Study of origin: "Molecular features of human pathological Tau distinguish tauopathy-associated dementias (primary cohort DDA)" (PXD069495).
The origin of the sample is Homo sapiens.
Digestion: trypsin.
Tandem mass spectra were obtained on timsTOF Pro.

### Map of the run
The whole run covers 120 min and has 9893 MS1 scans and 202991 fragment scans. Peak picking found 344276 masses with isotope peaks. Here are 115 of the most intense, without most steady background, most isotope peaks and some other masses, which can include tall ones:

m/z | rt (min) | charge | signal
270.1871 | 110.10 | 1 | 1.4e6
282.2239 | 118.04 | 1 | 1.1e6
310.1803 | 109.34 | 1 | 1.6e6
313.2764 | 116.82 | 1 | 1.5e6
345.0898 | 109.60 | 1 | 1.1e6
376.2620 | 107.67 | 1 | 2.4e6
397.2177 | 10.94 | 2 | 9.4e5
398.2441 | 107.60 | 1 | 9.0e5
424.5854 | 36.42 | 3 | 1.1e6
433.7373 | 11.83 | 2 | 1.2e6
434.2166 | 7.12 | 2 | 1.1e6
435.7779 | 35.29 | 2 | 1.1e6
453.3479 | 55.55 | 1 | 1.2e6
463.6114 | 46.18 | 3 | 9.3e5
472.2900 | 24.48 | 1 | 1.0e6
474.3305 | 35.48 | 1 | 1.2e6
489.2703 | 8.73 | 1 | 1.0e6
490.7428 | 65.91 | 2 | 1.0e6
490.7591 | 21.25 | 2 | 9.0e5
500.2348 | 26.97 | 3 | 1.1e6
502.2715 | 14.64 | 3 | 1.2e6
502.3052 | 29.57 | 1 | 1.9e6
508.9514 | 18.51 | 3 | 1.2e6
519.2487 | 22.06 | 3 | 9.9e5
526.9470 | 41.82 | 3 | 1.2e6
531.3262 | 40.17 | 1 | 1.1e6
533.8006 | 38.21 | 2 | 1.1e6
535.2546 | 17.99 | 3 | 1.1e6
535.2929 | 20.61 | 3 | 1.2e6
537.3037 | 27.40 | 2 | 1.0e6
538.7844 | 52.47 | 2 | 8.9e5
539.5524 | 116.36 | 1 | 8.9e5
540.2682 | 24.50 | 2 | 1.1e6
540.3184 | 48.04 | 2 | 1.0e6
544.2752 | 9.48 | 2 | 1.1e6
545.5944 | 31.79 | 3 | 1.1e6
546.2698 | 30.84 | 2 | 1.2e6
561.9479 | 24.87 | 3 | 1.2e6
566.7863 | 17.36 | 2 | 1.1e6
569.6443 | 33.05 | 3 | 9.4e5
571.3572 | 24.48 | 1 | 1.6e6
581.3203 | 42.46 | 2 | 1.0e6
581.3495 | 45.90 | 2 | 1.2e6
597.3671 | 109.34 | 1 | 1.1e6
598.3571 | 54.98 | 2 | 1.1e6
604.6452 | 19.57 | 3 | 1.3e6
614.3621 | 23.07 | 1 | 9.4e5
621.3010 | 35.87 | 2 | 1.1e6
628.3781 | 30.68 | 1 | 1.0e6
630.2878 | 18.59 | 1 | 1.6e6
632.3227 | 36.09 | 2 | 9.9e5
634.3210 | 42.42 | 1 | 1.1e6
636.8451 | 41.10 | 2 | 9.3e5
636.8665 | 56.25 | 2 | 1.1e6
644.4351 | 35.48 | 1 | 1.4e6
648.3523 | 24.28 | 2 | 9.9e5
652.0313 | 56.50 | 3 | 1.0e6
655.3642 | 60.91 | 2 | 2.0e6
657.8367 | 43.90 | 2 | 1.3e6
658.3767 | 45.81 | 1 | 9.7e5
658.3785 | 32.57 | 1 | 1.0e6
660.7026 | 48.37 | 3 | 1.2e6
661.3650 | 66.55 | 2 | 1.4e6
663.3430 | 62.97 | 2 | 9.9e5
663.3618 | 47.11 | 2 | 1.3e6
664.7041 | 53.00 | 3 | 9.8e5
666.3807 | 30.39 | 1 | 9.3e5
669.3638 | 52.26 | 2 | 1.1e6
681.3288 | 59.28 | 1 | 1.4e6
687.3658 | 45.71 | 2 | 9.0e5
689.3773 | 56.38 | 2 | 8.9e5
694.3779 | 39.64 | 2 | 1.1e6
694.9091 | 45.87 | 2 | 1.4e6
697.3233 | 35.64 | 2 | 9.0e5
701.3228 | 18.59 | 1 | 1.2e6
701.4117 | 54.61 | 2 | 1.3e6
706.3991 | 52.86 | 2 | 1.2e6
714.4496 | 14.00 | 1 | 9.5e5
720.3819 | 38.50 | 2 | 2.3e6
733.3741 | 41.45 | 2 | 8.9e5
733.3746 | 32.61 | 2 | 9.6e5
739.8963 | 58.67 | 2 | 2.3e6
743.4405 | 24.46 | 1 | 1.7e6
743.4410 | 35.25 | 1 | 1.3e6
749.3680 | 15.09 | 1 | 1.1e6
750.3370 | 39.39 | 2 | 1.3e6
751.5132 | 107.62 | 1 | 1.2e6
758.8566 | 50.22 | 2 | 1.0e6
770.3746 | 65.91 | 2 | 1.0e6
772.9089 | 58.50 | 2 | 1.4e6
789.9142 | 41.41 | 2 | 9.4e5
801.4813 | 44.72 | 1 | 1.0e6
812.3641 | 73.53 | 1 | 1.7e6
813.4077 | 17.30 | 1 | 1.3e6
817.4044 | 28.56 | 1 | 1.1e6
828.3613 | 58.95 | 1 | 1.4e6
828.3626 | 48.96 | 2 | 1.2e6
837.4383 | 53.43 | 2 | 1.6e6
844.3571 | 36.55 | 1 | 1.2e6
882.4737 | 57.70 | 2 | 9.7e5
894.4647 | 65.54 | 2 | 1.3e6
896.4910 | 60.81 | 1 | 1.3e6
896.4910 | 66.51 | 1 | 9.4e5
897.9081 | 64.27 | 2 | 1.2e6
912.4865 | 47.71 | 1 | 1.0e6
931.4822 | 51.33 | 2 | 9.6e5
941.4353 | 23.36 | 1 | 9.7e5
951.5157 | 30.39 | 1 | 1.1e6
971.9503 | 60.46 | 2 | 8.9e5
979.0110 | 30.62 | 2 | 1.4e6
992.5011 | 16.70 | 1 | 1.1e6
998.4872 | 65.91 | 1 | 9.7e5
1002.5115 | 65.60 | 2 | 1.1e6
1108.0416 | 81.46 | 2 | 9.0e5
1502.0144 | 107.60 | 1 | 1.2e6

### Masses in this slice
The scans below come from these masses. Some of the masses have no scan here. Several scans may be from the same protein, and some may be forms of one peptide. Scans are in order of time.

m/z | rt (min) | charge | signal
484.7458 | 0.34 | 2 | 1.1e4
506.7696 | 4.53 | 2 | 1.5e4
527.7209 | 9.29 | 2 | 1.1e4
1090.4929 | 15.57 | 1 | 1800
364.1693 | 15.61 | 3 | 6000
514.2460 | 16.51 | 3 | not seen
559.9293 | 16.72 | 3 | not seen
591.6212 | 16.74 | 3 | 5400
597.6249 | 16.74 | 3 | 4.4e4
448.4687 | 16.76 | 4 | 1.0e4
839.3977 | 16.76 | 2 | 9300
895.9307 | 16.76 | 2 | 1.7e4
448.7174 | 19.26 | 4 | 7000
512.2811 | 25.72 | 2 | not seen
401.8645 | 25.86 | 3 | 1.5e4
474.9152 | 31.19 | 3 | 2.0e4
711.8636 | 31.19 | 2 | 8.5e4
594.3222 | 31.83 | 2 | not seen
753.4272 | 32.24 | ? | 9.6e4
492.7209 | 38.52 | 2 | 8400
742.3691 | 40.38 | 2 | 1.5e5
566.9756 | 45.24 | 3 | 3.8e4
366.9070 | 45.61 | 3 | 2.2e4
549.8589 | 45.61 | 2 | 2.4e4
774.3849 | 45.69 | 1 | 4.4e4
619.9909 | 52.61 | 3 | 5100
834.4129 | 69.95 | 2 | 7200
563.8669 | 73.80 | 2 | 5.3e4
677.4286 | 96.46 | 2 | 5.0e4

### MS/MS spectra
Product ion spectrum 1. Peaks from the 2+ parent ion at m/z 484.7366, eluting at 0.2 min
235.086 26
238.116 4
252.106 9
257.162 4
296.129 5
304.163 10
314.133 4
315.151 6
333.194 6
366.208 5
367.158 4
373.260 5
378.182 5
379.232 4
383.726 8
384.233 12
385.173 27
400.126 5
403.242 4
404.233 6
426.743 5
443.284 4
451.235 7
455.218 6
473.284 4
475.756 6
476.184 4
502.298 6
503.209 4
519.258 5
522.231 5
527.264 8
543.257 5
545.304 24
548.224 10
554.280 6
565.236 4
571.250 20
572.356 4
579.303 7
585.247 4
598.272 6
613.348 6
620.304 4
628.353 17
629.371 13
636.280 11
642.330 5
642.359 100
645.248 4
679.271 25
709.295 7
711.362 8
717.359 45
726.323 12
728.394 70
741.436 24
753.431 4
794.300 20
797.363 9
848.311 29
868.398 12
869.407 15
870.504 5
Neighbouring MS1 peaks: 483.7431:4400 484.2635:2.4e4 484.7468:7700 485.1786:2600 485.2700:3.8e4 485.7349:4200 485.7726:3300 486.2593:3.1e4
Ion assignments: {"y2 +WK": 333.194, "y3 +A": 404.233, "y4 +D": 519.258, "y5 +T": 620.304, "y6 +P": 717.359, "b2 +NH": 252.106, "b5 +PTD": 565.236, "b6 +A": 636.280, "b2-NH3": 235.086}
Top hit: NHPTDAWK
ID confidence: near certain
Protein: Clathrin heavy chain 1 (CLTC, Q00610)

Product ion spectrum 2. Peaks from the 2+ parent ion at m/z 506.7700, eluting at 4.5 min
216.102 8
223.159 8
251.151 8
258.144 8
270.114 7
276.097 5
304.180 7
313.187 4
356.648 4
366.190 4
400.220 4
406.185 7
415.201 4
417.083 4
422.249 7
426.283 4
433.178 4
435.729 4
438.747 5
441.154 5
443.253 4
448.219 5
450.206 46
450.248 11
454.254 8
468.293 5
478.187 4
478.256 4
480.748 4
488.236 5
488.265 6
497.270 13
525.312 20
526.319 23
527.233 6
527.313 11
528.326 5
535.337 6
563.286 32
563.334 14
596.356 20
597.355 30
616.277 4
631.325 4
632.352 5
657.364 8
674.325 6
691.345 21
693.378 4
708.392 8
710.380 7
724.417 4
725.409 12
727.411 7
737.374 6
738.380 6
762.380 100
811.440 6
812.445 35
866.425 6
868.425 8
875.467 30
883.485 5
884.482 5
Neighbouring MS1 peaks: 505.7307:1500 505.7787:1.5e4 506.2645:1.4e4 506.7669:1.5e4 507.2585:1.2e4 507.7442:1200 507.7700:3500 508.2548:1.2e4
Ion assignments: {"y3 +C[Propionamide]EK": 450.206, "y4 +L": 563.286, "y5 +Q": 691.345, "y6 +A": 762.380, "y7 +I": 875.467, "b2 +HI": 251.151, "b4 +AQ": 450.248, "b5 +L": 563.334, "b6 +C[Propionamide]": 737.374, "b7 +E": 866.425, "y2-H2O": 258.144, "y3-NH3": 433.178, "y5-NH3": 674.325, "b3-H2O": 304.180, "a2": 223.159, "a4": 422.249, "a5": 535.337, "internal IAQ": 313.187}
Top hit: HIAQLC[Propionamide]EK
ID confidence: near certain
Protein: Clathrin heavy chain 1 (CLTC, Q00610) (or a close relative)

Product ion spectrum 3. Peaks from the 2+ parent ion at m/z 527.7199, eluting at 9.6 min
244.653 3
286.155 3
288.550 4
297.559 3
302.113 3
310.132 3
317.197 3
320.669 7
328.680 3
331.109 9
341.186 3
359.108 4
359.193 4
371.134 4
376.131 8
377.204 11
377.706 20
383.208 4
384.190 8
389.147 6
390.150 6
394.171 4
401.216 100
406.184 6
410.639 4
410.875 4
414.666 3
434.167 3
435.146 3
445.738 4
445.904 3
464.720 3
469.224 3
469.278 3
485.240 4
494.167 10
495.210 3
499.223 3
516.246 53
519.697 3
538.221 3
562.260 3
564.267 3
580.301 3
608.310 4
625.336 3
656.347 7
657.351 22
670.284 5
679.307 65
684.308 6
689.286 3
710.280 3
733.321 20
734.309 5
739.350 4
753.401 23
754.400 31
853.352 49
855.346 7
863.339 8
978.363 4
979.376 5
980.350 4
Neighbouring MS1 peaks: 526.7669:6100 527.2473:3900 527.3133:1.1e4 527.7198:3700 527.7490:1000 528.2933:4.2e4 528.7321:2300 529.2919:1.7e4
Ion assignments: {"y3 +PER": 401.216, "y4 +D": 516.246, "y5 +Y": 679.307, "y6 +C[Propionamide]": 853.352, "b3 +SNC[Propionamide]": 376.131, "y2-H2O": 286.155, "y3-H2O": 383.208, "y3-NH3": 384.190, "y4-NH3": 499.223, "b3-NH3": 359.108}
Top hit: SNC[Propionamide]YDPER
ID confidence: near certain
Protein: Clathrin heavy chain 1 (CLTC, Q00610)

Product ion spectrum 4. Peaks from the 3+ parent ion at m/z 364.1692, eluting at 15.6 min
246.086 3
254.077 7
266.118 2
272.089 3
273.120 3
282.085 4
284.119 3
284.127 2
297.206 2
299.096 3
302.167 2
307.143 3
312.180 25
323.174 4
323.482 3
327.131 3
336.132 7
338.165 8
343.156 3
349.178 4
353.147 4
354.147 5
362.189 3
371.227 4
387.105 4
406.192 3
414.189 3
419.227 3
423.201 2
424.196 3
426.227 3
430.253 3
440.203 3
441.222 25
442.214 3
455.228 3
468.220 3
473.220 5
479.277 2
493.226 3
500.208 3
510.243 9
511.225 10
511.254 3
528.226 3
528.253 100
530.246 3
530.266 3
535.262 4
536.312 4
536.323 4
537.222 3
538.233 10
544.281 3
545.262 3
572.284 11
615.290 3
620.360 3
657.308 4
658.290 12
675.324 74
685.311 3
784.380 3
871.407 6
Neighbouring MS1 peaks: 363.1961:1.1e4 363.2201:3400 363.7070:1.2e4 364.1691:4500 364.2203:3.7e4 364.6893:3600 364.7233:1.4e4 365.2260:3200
Ion assignments: {"y2 +HR": 312.180, "y3 +E": 441.222, "y4 +S": 528.253, "y5 +F": 675.324, "y5++": 338.165, "y3-NH3": 424.196, "y4-H2O": 510.243, "y4-NH3": 511.225, "y5-H2O": 657.308, "y5-NH3": 658.290, "b3-H2O": 299.096}
Top hit: DNSVFSEHR
ID confidence: near certain
Protein: Clathrin heavy chain 1 (CLTC, Q00610) (or a close relative)

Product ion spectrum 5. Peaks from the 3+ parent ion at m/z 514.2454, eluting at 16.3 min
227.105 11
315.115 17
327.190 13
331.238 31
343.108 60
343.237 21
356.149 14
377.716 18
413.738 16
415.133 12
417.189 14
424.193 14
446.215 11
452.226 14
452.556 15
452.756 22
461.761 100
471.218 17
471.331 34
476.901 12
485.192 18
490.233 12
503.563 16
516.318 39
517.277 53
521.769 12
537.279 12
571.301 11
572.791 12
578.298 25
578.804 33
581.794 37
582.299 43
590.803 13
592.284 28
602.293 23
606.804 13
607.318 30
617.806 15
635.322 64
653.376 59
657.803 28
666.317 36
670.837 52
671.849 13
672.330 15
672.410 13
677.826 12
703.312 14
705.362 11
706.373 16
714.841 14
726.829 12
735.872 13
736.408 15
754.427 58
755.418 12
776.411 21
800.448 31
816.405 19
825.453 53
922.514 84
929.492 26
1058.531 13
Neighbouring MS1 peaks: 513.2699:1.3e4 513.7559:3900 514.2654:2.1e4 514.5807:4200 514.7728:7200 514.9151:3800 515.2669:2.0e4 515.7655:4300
Ion assignments: {"y3 +LAK": 331.238, "y5 +NA": 516.318, "y6 +H": 653.376, "y6++": 327.190, "y7 +T": 754.427, "y7++": 377.716, "y8 +A": 825.453, "y9 +P": 922.514, "y9++": 461.761, "y11++ +EE": 590.803, "y12++ +C[Propionamide]": 677.826, "y7-H2O": 736.408, "y9-H2O++": 452.756, "y10-H2O++": 517.277, "y11-H2O++": 581.794, "y11-NH3++": 582.299, "b3-H2O": 343.108, "internal EP": 227.105, "internal EEP": 356.149, "internal ATHN": 424.193, "internal PATHNA": 592.284}
Top hit: EGC[Propionamide]EEPATHNALAK
ID confidence: near certain
Protein: Clathrin heavy chain 1 (CLTC, Q00610) (or a close relative)

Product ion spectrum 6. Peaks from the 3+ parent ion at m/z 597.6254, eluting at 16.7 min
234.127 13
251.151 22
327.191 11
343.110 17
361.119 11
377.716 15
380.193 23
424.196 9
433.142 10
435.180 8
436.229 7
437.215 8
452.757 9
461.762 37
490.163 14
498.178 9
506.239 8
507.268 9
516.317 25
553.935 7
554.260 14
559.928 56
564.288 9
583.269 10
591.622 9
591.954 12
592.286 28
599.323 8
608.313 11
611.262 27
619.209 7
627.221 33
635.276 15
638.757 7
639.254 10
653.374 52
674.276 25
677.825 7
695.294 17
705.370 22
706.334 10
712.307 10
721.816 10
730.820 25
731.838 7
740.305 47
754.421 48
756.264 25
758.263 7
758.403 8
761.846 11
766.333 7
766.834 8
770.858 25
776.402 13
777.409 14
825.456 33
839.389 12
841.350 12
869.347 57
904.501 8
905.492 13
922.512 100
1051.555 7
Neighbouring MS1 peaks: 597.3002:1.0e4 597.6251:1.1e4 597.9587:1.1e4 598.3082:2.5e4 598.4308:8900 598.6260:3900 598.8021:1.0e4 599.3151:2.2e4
Relative to scan 5, this peptide measures about 250.14 Da heavier. Shared peaks include scan 5's y6, y6++, y7, y7++, y8, y9, y9++ and y12++.
Ion assignments: {"y5": 516.317, "y6 +H": 653.374, "y6++": 327.191, "y7 +T": 754.421, "y7++": 377.716, "y8 +A": 825.456, "y9 +P": 922.512, "y9++": 461.762, "y10 +E": 1051.555, "y12++ +C[Propionamide]E": 677.825, "y13++ +G": 706.334, "y14++ +E": 770.858, "y15++ +H": 839.389, "y15+++": 559.928, "b2 +IH": 251.151, "b3 +E": 380.193, "b4 +G": 437.215, "b5 +C[Propionamide]": 611.262, "b6 +E": 740.305, "b7 +E": 869.347, "b7++": 435.180, "b12++": 695.294, "b13++ +A": 730.820, "y9-H2O": 904.501, "y9-NH3": 905.492, "y9-H2O++": 452.757, "y14-H2O++": 761.846, "b13-H2O++": 721.816, "a5": 583.269, "a6": 712.307, "a7": 841.350, "precursor-H2O+++": 591.622, "internal EGC[Propionamide]-H2O": 343.110, "internal EGC[Propionamide]": 361.119, "internal ATHN": 424.196, "internal C[Propionamide]EE": 433.142, "internal HNAL": 436.229, "internal EGC[Propionamide]E": 490.163, "internal HEGC[Propionamide]": 498.178, "internal PATHNA": 592.286, "precursor-H2O+++ iso1": 591.954}
Top hit: IHEGC[Propionamide]EEPATHNALAK
ID confidence: near certain
Protein: Clathrin heavy chain 1 (CLTC, Q00610)

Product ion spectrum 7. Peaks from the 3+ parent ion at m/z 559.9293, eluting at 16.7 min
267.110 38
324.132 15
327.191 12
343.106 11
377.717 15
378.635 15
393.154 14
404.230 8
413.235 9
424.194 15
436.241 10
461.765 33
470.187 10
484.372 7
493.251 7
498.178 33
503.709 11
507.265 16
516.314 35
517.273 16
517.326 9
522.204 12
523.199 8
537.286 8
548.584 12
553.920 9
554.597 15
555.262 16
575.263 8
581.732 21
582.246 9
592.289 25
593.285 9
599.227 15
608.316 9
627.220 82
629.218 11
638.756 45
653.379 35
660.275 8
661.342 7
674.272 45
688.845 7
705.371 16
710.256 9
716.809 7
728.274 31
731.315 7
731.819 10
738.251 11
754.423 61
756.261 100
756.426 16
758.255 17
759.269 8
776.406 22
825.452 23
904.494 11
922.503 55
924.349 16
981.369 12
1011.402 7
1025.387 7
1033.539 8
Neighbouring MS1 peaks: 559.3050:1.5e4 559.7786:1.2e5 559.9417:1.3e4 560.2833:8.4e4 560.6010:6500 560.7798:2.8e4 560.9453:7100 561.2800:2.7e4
Relative to scan 6, the neutral mass is about 113.09 Da lighter. Recurring here: scan 6's y5, y6, y6++, y7, y7++, y8, y9 and y9++. Moved by the same mass: that scan's b3 to 267.110 (b2 here), b4 to 324.132 (b3 here), b5 to 498.178 (b4 here), b6 to 627.220 (b5 here), b7 to 756.261 (b6 here).
Ion assignments: {"y5": 516.314, "y6 +H": 653.379, "y6++": 327.191, "y7 +T": 754.423, "y7++": 377.717, "y8 +A": 825.452, "y8++": 413.235, "y9 +P": 922.503, "y9++": 461.765, "b2 +HE": 267.110, "b3 +G": 324.132, "b4 +C[Propionamide]": 498.178, "b5 +E": 627.220, "b6 +E": 756.261, "b6++": 378.635, "b8 +PA": 924.349, "b9 +T": 1025.387, "b10++ +H": 581.732, "b11++ +N": 638.756, "b12++ +A": 674.272, "y8-H2O++": 404.230, "y9-H2O": 904.494, "y10-H2O": 1033.539, "y10-H2O++": 517.273, "b6-H2O": 738.251, "a5": 599.227, "precursor-H2O+++": 553.920, "internal ATHN": 424.194, "internal PATHNA": 592.289}
Top hit: HEGC[Propionamide]EEPATHNALAK
ID confidence: near certain
Protein: Clathrin heavy chain 1 (CLTC, Q00610)

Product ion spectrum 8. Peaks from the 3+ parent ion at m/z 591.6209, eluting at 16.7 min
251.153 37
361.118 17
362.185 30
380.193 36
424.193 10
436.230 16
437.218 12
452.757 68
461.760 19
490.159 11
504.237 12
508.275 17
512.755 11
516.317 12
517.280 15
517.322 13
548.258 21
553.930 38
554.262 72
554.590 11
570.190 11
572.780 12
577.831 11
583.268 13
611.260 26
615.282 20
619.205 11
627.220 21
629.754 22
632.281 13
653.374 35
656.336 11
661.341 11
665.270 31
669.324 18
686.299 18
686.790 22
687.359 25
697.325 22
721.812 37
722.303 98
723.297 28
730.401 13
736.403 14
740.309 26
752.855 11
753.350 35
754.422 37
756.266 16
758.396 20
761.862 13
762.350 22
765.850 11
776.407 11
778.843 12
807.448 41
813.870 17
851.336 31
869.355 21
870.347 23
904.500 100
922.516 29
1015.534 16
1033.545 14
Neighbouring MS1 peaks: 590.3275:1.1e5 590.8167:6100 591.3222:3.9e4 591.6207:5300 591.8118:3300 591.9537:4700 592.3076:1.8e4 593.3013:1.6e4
Ion assignments: none
Top hit: no confident match

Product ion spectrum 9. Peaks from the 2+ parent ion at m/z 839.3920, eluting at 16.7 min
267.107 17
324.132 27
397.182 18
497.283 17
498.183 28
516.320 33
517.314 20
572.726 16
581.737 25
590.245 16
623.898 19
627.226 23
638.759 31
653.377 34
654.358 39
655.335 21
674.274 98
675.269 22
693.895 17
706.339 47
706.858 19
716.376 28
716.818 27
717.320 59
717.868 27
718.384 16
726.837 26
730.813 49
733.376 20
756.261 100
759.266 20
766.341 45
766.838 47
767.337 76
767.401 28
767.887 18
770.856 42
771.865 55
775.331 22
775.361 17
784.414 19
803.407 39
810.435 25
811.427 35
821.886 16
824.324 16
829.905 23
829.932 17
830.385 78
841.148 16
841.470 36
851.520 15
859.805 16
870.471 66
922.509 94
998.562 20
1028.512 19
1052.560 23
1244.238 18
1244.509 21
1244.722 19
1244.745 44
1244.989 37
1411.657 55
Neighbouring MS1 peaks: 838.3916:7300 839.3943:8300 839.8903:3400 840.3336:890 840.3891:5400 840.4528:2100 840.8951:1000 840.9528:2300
Same neutral mass as scan 7, in a different charge state and at about the same time. The peaks in common include scan 7's b5, b6, b10++, b11++, b12++, y5, y6 and y9.
Ion assignments: {"y5": 516.320, "y6 +H": 653.377, "y9 +PAT": 922.509, "y13": 1411.657, "y13++": 706.339, "y14++ +E": 770.856, "b2 +HE": 267.107, "b3 +G": 324.132, "b4 +C[Propionamide]": 498.183, "b5 +E": 627.226, "b6 +E": 756.261, "b10++": 581.737, "b11++ +N": 638.759, "b12++ +A": 674.274, "b13++ +L": 730.813, "b14++ +A": 766.341, "b10-H2O++": 572.726, "precursor-H2O++": 830.385, "b14++ iso1": 766.838, "b14++ iso2": 767.337}
Top hit: HEGC[Propionamide]EEPATHNALAK
ID confidence: near certain
Protein: Clathrin heavy chain 1 (CLTC, Q00610)

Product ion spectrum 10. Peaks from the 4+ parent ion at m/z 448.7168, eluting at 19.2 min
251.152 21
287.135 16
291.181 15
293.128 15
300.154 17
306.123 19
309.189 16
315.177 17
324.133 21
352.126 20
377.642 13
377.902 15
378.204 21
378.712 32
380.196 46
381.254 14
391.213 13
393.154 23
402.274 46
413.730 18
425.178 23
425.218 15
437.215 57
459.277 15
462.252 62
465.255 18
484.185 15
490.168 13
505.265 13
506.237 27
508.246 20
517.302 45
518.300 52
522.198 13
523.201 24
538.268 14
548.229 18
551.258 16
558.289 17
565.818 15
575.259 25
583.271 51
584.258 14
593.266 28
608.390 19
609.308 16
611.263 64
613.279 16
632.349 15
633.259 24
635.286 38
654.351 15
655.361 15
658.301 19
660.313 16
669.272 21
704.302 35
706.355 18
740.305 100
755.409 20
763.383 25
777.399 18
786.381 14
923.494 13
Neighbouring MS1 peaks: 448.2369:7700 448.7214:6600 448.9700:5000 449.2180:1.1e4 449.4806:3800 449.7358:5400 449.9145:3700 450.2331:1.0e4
Relative to scan 6, this peptide measures about 0.98 Da heavier. The peaks in common include that scan's b2, b3, b4, b5 and b6. Moved by the same mass, divided by the ion's charge: scan 6's y5 to 517.302, y6 to 654.351, y7 to 755.409, y7++ to 378.204, y9 to 923.494.
Ion assignments: {"y4": 402.274, "y5 +N[Deamidated]": 517.302, "y6 +H": 654.351, "y7 +T": 755.409, "y7++": 378.204, "y8++ +A": 413.730, "y9 +P": 923.494, "y9++": 462.252, "b2 +IH": 251.152, "b3 +E": 380.196, "b4 +G": 437.215, "b5 +C[Propionamide]": 611.263, "b6 +E": 740.305, "a5": 583.271, "internal HEG-H2O": 306.123, "internal HEG": 324.133, "internal ATHN[Deamidated]": 425.178}
Top hit: IHEGC[Propionamide]EEPATHN[Deamidated]ALAK
ID confidence: near certain
Protein: Clathrin heavy chain 1 (CLTC, Q00610)

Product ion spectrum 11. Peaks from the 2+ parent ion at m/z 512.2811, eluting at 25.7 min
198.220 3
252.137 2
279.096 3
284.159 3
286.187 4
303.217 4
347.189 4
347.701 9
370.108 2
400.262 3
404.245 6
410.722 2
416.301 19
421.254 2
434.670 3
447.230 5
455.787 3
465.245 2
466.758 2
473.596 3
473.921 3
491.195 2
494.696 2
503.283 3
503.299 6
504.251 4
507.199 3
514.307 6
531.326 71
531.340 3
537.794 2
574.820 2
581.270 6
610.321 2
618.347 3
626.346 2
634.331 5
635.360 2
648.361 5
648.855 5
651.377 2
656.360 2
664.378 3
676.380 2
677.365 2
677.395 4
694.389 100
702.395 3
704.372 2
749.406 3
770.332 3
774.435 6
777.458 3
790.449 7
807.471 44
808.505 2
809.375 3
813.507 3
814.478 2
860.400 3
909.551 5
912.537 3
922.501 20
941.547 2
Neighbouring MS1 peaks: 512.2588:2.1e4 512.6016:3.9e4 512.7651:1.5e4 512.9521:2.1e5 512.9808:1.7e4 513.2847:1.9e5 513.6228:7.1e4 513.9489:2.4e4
Ion assignments: {"y2 +KR": 303.217, "y3 +I": 416.301, "y4 +D": 531.326, "y5 +Y": 694.389, "y5++": 347.701, "y6 +L": 807.471, "y6++": 404.245, "y7 +D": 922.501, "y2-NH3": 286.187, "y4-NH3": 514.307, "y5-H2O": 676.380, "y5-NH3": 677.365, "y6-NH3": 790.449, "precursor-H2O++": 503.283}
Top hit: TDLYDIKR
ID confidence: near certain
Protein: Clathrin heavy chain 1 (CLTC, Q00610) (or a close relative)

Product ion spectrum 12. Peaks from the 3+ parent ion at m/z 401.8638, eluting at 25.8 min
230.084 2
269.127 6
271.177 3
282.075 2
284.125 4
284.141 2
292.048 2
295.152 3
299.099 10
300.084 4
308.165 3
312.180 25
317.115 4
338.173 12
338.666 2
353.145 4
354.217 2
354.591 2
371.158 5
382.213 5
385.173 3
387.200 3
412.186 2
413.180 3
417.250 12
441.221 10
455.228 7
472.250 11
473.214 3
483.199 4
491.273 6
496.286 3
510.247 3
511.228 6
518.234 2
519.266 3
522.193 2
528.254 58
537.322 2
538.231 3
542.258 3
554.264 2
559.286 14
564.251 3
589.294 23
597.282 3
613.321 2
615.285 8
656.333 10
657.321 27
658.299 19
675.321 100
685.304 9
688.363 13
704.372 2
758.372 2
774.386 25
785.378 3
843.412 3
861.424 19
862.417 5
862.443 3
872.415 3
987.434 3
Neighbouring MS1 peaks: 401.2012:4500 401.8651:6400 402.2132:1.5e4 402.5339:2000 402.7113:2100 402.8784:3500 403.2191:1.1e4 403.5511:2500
Relative to scan 4, the neutral mass is about 113.08 Da heavier. Recurring here: scan 4's y2, y3, y4 and y5.
Ion assignments: {"y2 +HR": 312.180, "y3 +E": 441.221, "y4 +S": 528.254, "y5 +F": 675.321, "y6 +V": 774.386, "y7 +S": 861.424, "y2-NH3": 295.152, "y4-H2O": 510.247, "y4-NH3": 511.228, "y5-NH3": 658.299, "y7-H2O": 843.412, "b4-H2O": 412.186}
Top hit: LDNSVFSEHR
ID confidence: near certain
Protein: Clathrin heavy chain 1 (CLTC, Q00610) (or a close relative)

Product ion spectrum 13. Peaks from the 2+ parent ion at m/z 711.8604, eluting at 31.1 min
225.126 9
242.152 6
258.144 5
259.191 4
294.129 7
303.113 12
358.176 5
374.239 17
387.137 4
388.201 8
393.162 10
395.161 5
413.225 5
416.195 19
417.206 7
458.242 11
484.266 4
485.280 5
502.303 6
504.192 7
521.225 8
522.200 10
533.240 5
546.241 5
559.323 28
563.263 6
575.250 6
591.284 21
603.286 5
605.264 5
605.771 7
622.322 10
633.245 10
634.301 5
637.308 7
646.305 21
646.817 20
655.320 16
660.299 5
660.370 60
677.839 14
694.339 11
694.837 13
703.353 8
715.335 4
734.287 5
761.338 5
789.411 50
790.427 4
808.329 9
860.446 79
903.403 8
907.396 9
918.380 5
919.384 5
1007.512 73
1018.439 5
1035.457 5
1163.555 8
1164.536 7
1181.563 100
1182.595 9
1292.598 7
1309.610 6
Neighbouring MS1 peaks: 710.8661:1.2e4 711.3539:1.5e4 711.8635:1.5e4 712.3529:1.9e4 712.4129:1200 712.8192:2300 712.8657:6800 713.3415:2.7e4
Ion assignments: {"y3 +VQK": 374.239, "y4 +Q": 502.303, "y5 +G": 559.323, "y6 +T": 660.370, "y7 +E": 789.411, "y8 +A": 860.446, "y9 +F": 1007.512, "y10 +C[Propionamide]": 1181.563, "y10++": 591.284, "y11 +Q": 1309.610, "y11++": 655.320, "b2 +IQ": 242.152, "b3 +C[Propionamide]": 416.195, "b4 +F": 563.263, "b5 +A": 634.301, "y2-NH3": 258.144, "y4-NH3": 485.280, "y10-H2O": 1163.555, "y10-NH3": 1164.536, "y11-NH3": 1292.598, "y11-H2O++": 646.305, "b2-NH3": 225.126, "b4-NH3": 546.241, "b8-H2O": 903.403, "a3": 388.201, "precursor-NH3++": 703.353, "internal QC[Propionamide]": 303.113, "internal C[Propionamide]FA": 393.162, "internal C[Propionamide]FAE": 522.200}
Top hit: IQC[Propionamide]FAETGQVQK
ID confidence: near certain
Protein: Clathrin heavy chain 1 (CLTC, Q00610)

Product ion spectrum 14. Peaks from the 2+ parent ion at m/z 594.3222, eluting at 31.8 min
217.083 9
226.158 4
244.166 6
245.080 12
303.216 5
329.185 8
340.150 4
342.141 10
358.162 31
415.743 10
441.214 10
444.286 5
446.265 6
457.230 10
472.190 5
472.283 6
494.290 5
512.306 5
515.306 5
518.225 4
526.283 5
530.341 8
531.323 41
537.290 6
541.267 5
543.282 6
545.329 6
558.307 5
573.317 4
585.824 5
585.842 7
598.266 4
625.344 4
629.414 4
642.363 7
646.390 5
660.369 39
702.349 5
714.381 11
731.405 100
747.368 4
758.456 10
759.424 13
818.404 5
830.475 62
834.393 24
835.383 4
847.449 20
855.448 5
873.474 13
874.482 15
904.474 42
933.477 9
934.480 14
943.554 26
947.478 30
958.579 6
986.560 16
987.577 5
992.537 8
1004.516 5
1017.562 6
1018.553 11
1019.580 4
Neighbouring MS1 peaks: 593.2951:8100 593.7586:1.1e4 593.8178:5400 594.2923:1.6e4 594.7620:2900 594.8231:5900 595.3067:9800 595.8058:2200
Ion assignments: {"y2 +KR": 303.216, "y4 +VE": 531.323, "y5 +E": 660.369, "y6 +A": 731.405, "y7 +V": 830.475, "y7++": 415.743, "y8 +L": 943.554, "y8++": 472.283, "b2 +DE": 245.080, "b3 +L": 358.162, "b4 +V": 457.230, "y5-H2O": 642.363, "y6-NH3": 714.381, "b3-H2O": 340.150, "a2": 217.083}
Top hit: DELVAEVEKR
ID confidence: near certain
Protein: Clathrin heavy chain 1 (CLTC, Q00610) (or a close relative)

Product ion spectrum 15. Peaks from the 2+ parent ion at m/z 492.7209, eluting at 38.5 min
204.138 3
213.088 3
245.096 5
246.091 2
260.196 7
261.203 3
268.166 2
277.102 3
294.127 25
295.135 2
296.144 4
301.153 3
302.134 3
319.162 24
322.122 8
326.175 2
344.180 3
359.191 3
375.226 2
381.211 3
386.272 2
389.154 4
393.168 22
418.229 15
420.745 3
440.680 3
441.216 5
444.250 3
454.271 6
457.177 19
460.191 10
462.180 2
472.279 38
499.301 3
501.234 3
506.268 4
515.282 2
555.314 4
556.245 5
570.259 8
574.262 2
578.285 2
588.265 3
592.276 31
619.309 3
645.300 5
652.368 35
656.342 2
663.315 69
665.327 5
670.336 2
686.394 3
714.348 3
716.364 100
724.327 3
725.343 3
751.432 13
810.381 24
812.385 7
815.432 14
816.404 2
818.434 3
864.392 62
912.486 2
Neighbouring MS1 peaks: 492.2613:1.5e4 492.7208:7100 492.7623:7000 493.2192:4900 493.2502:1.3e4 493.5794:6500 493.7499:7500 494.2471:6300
Ion assignments: {"y3 +DGK": 319.162, "y4 +V": 418.229, "y5 +C[Propionamide]": 592.276, "y6 +A": 663.315, "y7 +F": 810.381, "b2 +C[Propionamide]F": 322.122, "y3-H2O": 301.153, "y3-NH3": 302.134, "y5-H2O": 574.262, "y6-H2O": 645.300, "a2": 294.127}
Top hit: C[Propionamide]FAC[Propionamide]VDGK
ID confidence: near certain
Protein: Clathrin heavy chain 1 (CLTC, Q00610)

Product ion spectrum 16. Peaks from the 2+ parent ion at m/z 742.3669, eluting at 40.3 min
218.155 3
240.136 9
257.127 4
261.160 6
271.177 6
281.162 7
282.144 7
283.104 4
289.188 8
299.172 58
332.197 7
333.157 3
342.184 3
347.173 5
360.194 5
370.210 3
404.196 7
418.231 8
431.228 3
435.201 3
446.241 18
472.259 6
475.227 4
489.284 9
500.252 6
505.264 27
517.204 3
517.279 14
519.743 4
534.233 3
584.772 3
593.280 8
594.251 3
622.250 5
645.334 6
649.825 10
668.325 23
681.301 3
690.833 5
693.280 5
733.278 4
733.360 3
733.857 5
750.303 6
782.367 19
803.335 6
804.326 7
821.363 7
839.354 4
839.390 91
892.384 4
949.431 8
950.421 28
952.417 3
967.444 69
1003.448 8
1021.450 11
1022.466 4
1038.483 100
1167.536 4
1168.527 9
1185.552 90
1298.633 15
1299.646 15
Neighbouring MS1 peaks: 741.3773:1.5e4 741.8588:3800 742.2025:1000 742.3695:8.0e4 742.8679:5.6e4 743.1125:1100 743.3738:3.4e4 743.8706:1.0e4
Ion assignments: {"y3 +AAK": 289.188, "y4 +E": 418.231, "y5 +S": 505.264, "y6 +Y": 668.325, "y7 +N": 782.367, "y8 +G": 839.390, "y9 +Q": 967.444, "y10 +A": 1038.483, "y10++": 519.743, "y11 +F": 1185.552, "y11++": 593.280, "y12 +L": 1298.633, "y12++": 649.825, "b3 +NAL": 299.172, "b4 +F": 446.241, "b5 +A": 517.279, "b6 +Q": 645.334, "y9-H2O": 949.431, "y9-NH3": 950.421, "y9-H2O++": 475.227, "y10-NH3": 1021.450, "y11-H2O": 1167.536, "y11-NH3": 1168.527, "y11-NH3++": 584.772, "b3-H2O": 281.162, "b3-NH3": 282.144, "b5-NH3": 500.252, "a3": 271.177, "a5": 489.284, "precursor-H2O++": 733.360, "precursor-NH3++": 733.857, "internal LF": 261.160, "internal ALF": 332.197, "internal FAQ": 347.173, "internal FAQG": 404.196, "y12 iso1": 1299.646}
Top hit: NALFAQGNYSEAAK
ID confidence: near certain
Protein: Clathrin heavy chain 1 (CLTC, Q00610)

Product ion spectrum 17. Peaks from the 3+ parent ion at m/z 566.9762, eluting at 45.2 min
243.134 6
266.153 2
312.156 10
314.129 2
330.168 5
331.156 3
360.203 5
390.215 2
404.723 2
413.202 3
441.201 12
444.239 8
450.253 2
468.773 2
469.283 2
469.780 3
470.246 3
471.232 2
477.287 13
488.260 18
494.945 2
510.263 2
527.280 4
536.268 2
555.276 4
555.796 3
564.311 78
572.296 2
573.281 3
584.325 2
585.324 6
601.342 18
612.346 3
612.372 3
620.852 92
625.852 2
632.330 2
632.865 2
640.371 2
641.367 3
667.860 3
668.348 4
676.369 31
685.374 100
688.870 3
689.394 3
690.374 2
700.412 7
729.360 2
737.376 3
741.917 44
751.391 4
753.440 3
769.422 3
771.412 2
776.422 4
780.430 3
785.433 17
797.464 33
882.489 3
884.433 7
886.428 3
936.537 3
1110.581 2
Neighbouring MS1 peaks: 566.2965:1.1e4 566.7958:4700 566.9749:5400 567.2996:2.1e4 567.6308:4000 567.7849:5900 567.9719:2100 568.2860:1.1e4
Ion assignments: {"y3 +QGR": 360.203, "y4 +Q": 488.260, "y5 +L": 601.342, "y6 +V": 700.412, "y7 +P": 797.464, "y8++ +R": 477.287, "y9++ +C[Propionamide]": 564.311, "y10++ +L": 620.852, "y11++ +E": 685.374, "y12++ +L": 741.917, "y12+++": 494.945, "y13++ +S": 785.433, "b3 +ESL": 330.168, "b5 +EL": 572.296, "y4-H2O": 470.246, "y4-NH3": 471.232, "y8-NH3": 936.537, "y8-NH3++": 468.773, "y9-NH3": 1110.581, "y9-NH3++": 555.796, "y10-NH3++": 612.346, "y11-H2O++": 676.369, "y13-H2O++": 776.422, "b3-H2O": 312.156, "b4-H2O": 441.201, "b7-H2O": 884.433, "internal LE": 243.134, "internal C[Propionamide]R": 331.156, "internal LC[Propionamide]R": 444.239, "internal C[Propionamide]RPV": 527.280, "internal ELC[Propionamide]R": 573.281}
Top hit: ESLELC[Propionamide]RPVLQQGR
ID confidence: near certain
Protein: Clathrin heavy chain 1 (CLTC, Q00610)

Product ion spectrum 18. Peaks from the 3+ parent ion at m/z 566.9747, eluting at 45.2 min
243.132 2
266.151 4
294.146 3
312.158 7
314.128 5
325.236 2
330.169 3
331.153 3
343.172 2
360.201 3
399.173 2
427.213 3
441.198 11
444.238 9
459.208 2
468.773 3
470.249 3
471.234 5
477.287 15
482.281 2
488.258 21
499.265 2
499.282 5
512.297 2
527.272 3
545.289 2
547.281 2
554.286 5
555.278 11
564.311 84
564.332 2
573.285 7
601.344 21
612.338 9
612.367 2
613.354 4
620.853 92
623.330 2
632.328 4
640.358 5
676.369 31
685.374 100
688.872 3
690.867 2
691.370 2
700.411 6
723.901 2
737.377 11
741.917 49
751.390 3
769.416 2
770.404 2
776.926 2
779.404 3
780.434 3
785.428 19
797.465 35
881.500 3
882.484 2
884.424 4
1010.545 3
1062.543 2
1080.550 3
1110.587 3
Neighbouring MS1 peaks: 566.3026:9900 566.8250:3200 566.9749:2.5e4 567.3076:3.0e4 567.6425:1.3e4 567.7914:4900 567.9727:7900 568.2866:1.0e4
Same precursor as scan 17 and at about the same time. Shared peaks include scan 17's y6, y7, y8++, y9++, y10++, y11++, y12++ and y13++.
Ion assignments: {"y3 +QGR": 360.201, "y4 +Q": 488.258, "y5 +L": 601.344, "y6 +V": 700.411, "y7 +P": 797.465, "y8++ +R": 477.287, "y9++ +C[Propionamide]": 564.311, "y10++ +L": 620.853, "y11++ +E": 685.374, "y12++ +L": 741.917, "y13++ +S": 785.428, "b3 +ESL": 330.169, "b4 +E": 459.208, "y3-NH3": 343.172, "y4-H2O": 470.249, "y4-NH3": 471.234, "y7-NH3": 780.434, "y8-NH3++": 468.773, "y9-NH3": 1110.587, "y10-NH3++": 612.338, "y11-H2O++": 676.369, "y13-NH3++": 776.926, "b3-H2O": 312.158, "b4-H2O": 441.198, "b5-H2O": 554.286, "b7-H2O": 884.424, "b9-H2O": 1080.550, "internal LE": 243.132, "internal C[Propionamide]R": 331.153, "internal LC[Propionamide]R": 444.238, "internal ELC[Propionamide]R": 573.285}
Top hit: ESLELC[Propionamide]RPVLQQGR
ID confidence: near certain
Protein: Clathrin heavy chain 1 (CLTC, Q00610)

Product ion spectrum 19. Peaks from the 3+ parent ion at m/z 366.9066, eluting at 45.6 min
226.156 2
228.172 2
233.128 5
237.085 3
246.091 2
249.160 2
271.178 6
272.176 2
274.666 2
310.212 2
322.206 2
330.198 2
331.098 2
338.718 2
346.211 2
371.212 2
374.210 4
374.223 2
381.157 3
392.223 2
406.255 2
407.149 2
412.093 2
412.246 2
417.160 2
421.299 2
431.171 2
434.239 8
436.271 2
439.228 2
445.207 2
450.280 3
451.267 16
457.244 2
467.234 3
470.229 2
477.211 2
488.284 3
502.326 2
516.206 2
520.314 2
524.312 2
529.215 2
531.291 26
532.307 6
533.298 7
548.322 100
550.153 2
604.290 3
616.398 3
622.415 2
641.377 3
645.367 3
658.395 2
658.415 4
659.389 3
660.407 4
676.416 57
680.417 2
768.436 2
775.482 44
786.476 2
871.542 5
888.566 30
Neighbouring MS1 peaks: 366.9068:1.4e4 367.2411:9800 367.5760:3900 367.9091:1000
Ion assignments: {"y3 +YLR": 451.267, "y4 +P": 548.322, "y4++": 274.666, "y5 +K": 676.416, "y6 +V": 775.482, "y7 +L": 888.566, "b7++": 406.255, "y2-NH3": 271.178, "y3-NH3": 434.239, "y4-NH3": 531.291, "y5-NH3": 659.389, "y5-NH3++": 330.198, "y7-NH3": 871.542, "y7-NH3++": 436.271, "internal KP": 226.156, "internal VK": 228.172, "internal PLV": 310.212, "internal PYL": 374.210, "internal VKPY": 488.284}
Top hit: LPLVKPYLR
ID confidence: near certain
Protein: Clathrin heavy chain 1 (CLTC, Q00610) (or a close relative)

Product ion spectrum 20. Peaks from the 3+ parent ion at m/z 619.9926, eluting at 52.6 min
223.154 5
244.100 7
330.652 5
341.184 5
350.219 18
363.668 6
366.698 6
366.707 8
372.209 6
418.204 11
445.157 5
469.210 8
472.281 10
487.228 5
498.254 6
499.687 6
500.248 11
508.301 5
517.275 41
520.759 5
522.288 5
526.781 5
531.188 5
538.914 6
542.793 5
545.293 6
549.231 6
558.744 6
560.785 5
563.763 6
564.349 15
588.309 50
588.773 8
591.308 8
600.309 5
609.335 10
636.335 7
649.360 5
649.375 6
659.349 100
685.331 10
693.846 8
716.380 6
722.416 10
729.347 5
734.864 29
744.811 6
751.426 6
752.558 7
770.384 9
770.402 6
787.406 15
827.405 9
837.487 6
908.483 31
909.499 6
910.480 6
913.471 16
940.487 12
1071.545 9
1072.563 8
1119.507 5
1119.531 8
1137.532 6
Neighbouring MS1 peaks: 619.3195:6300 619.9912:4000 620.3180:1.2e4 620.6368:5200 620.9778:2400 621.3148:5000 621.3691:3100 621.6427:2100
Ion assignments: {"y4": 418.204, "y5 +V": 517.275, "y6 +A": 588.309, "y7 +A": 659.349, "y8 +Q": 787.406, "y13++": 693.846, "b5": 472.281, "b6 +H": 609.335, "b7 +L": 722.416, "b9 +GE": 908.483, "b10 +Y": 1071.545, "b11++ +Q": 600.309, "y5-NH3": 500.248, "y8-NH3": 770.384, "y11-NH3": 1119.507, "y13-NH3++": 685.331, "y14-NH3++": 734.864, "b11-H2O++": 591.308, "internal LVH": 350.219}
Top hit: ASTLVHLGEYQAAVDGAR
ID confidence: near certain
Protein: Clathrin heavy chain 1 (CLTC, Q00610)

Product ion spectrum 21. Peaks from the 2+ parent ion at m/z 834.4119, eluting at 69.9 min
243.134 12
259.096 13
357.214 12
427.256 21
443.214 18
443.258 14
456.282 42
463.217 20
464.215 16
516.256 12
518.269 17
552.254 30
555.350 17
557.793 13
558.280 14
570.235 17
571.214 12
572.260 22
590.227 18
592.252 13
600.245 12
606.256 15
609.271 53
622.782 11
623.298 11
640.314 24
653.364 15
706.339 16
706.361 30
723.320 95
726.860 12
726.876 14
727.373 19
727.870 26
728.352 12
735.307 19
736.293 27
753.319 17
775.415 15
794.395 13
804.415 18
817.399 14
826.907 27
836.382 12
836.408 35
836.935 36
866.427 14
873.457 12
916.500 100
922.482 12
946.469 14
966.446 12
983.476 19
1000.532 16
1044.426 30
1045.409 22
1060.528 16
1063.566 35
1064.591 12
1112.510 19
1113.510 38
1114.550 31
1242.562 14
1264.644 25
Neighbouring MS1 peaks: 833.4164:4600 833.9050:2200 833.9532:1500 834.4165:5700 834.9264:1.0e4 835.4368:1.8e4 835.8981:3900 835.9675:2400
Ion assignments: {"y5": 552.254, "y6 +G": 609.271, "y7 +N": 723.320, "y8 +I": 836.408, "y9 +F": 983.476, "y10 +E": 1112.510, "b4": 427.256, "y6-NH3": 592.252, "y9-NH3": 966.446, "internal AELE": 443.214}
Top hit: LAELEEFINGPNNAH
ID confidence: near certain
Protein: Clathrin heavy chain 1 (CLTC, Q00610)

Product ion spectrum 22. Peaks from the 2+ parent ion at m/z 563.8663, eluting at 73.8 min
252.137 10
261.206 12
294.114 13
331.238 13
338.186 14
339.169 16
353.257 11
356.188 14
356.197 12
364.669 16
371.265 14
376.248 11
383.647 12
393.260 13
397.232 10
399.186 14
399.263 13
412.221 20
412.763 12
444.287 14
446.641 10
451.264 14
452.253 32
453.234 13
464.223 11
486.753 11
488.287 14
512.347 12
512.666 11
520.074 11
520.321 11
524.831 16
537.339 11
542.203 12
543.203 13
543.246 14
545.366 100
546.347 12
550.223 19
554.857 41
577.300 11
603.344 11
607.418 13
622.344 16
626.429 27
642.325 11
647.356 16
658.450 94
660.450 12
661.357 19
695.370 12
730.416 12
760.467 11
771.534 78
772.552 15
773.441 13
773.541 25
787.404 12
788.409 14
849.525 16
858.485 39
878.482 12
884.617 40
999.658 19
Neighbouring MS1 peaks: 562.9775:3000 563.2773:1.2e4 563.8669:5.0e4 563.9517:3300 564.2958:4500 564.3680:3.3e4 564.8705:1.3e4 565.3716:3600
Ion assignments: {"y3 +AIK": 331.238, "y5 +LT": 545.366, "y6 +I": 658.450, "y7 +L": 771.534, "y8 +L": 884.617, "b3 +QNL": 356.197, "b3-H2O": 338.186, "b3-NH3": 339.169, "b4-H2O": 451.264, "b4-NH3": 452.253, "b8-H2O": 849.525, "precursor-H2O++": 554.857, "internal ILTA": 399.263}
Top hit: QNLLILTAIK
ID confidence: near certain
Protein: Clathrin heavy chain 1 (CLTC, Q00610) (or a close relative)

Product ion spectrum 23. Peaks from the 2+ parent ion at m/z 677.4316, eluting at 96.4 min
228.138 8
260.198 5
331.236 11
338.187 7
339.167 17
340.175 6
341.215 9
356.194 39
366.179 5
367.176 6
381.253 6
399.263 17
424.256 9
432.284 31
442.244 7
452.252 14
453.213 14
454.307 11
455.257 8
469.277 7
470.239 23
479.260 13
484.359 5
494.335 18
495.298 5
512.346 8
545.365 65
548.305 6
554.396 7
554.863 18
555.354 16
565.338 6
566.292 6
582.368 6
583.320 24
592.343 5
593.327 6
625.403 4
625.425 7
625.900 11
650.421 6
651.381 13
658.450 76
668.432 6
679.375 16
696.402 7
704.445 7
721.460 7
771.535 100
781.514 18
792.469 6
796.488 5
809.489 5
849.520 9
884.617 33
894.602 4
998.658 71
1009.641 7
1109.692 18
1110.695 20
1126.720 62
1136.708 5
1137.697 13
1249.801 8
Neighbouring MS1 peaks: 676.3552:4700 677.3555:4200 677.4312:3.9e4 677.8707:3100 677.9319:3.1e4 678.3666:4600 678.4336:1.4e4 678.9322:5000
Relative to scan 22, the neutral mass is about 227.13 Da heavier. Shared peaks include that scan's y3, y5, y6, y7 and y8. Shifted by that mass: that scan's b3 to 583.320 (b5 here).
Ion assignments: {"y2 +IK": 260.198, "y3 +A": 331.236, "y4 +T": 432.284, "y5 +L": 545.365, "y6 +I": 658.450, "y7 +L": 771.535, "y8 +L": 884.617, "y9 +N": 998.658, "y10 +Q": 1126.720, "b2 +NL": 228.138, "b3 +Q": 356.194, "b4 +N": 470.239, "b5 +L": 583.320, "b6 +L": 696.402, "b7 +I": 809.489, "y10-NH3": 1109.692, "y10-H2O++": 554.863, "y10-NH3++": 555.354, "b3-H2O": 338.187, "b3-NH3": 339.167, "b4-NH3": 453.213, "b5-NH3": 566.292, "b6-NH3": 679.375, "b7-NH3": 792.469, "a4": 442.244, "precursor-H2O++": 668.432, "internal ILTA": 399.263, "internal LQNL": 469.277, "y10-NH3 iso1": 1110.695}
Top hit: NLQNLLILTAIK
ID confidence: near certain
Protein: Clathrin heavy chain 1 (CLTC, Q00610) (or a close relative)

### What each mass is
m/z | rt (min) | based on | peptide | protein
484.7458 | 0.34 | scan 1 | NHPTDAWK | CLTC
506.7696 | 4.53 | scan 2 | HIAQLC[Propionamide]EK | CLTC (or a close relative)
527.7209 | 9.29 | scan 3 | SNC[Propionamide]YDPER | CLTC
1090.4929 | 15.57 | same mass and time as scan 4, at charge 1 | DNSVFSEHR | CLTC (or a close relative)
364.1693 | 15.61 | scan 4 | DNSVFSEHR | CLTC (or a close relative)
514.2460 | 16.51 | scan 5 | EGC[Propionamide]EEPATHNALAK | CLTC (or a close relative)
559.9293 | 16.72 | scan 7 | HEGC[Propionamide]EEPATHNALAK | CLTC
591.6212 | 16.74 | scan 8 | not assigned | -
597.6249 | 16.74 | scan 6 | IHEGC[Propionamide]EEPATHNALAK | CLTC
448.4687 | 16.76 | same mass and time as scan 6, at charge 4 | IHEGC[Propionamide]EEPATHNALAK | CLTC
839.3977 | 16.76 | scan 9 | HEGC[Propionamide]EEPATHNALAK | CLTC
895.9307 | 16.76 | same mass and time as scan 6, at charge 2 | IHEGC[Propionamide]EEPATHNALAK | CLTC
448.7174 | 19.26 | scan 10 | IHEGC[Propionamide]EEPATHN[Deamidated]ALAK | CLTC
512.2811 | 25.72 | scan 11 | TDLYDIKR | CLTC (or a close relative)
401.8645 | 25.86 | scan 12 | LDNSVFSEHR | CLTC (or a close relative)
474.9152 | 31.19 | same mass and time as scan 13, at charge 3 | IQC[Propionamide]FAETGQVQK | CLTC
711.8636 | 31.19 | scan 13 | IQC[Propionamide]FAETGQVQK | CLTC
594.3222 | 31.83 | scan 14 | DELVAEVEKR | CLTC (or a close relative)
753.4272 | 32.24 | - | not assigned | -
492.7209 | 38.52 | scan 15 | C[Propionamide]FAC[Propionamide]VDGK | CLTC
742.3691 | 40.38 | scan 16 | NALFAQGNYSEAAK | CLTC
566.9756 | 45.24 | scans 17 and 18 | ESLELC[Propionamide]RPVLQQGR | CLTC
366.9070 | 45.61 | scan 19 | LPLVKPYLR | CLTC (or a close relative)
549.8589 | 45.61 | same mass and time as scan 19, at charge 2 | LPLVKPYLR | CLTC (or a close relative)
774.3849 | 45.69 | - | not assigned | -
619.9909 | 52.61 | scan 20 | ASTLVHLGEYQAAVDGAR | CLTC
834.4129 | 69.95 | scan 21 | LAELEEFINGPNNAH | CLTC
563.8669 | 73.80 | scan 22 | QNLLILTAIK | CLTC (or a close relative)
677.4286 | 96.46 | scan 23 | NLQNLLILTAIK | CLTC (or a close relative)

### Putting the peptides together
- Scans 1, 2, 3, 4, 5, 6, 7, 9, 10, 11, 12, 13, 14, 15, 16, 17, 18, 19, 20, 21, 22 and 23: 19 peptides of Clathrin heavy chain 1 (CLTC, Q00610). These scans cover residues 369-382, 431-444, 489-500, 612-619, 631-638, 751-758, 843-852, 866-881, 1013-1034, 1183-1197, 1228-1245, 1257-1264, 1380-1387 and 1445-1453 of its 1675 residues. 9 of the peptides could also come from a close relative.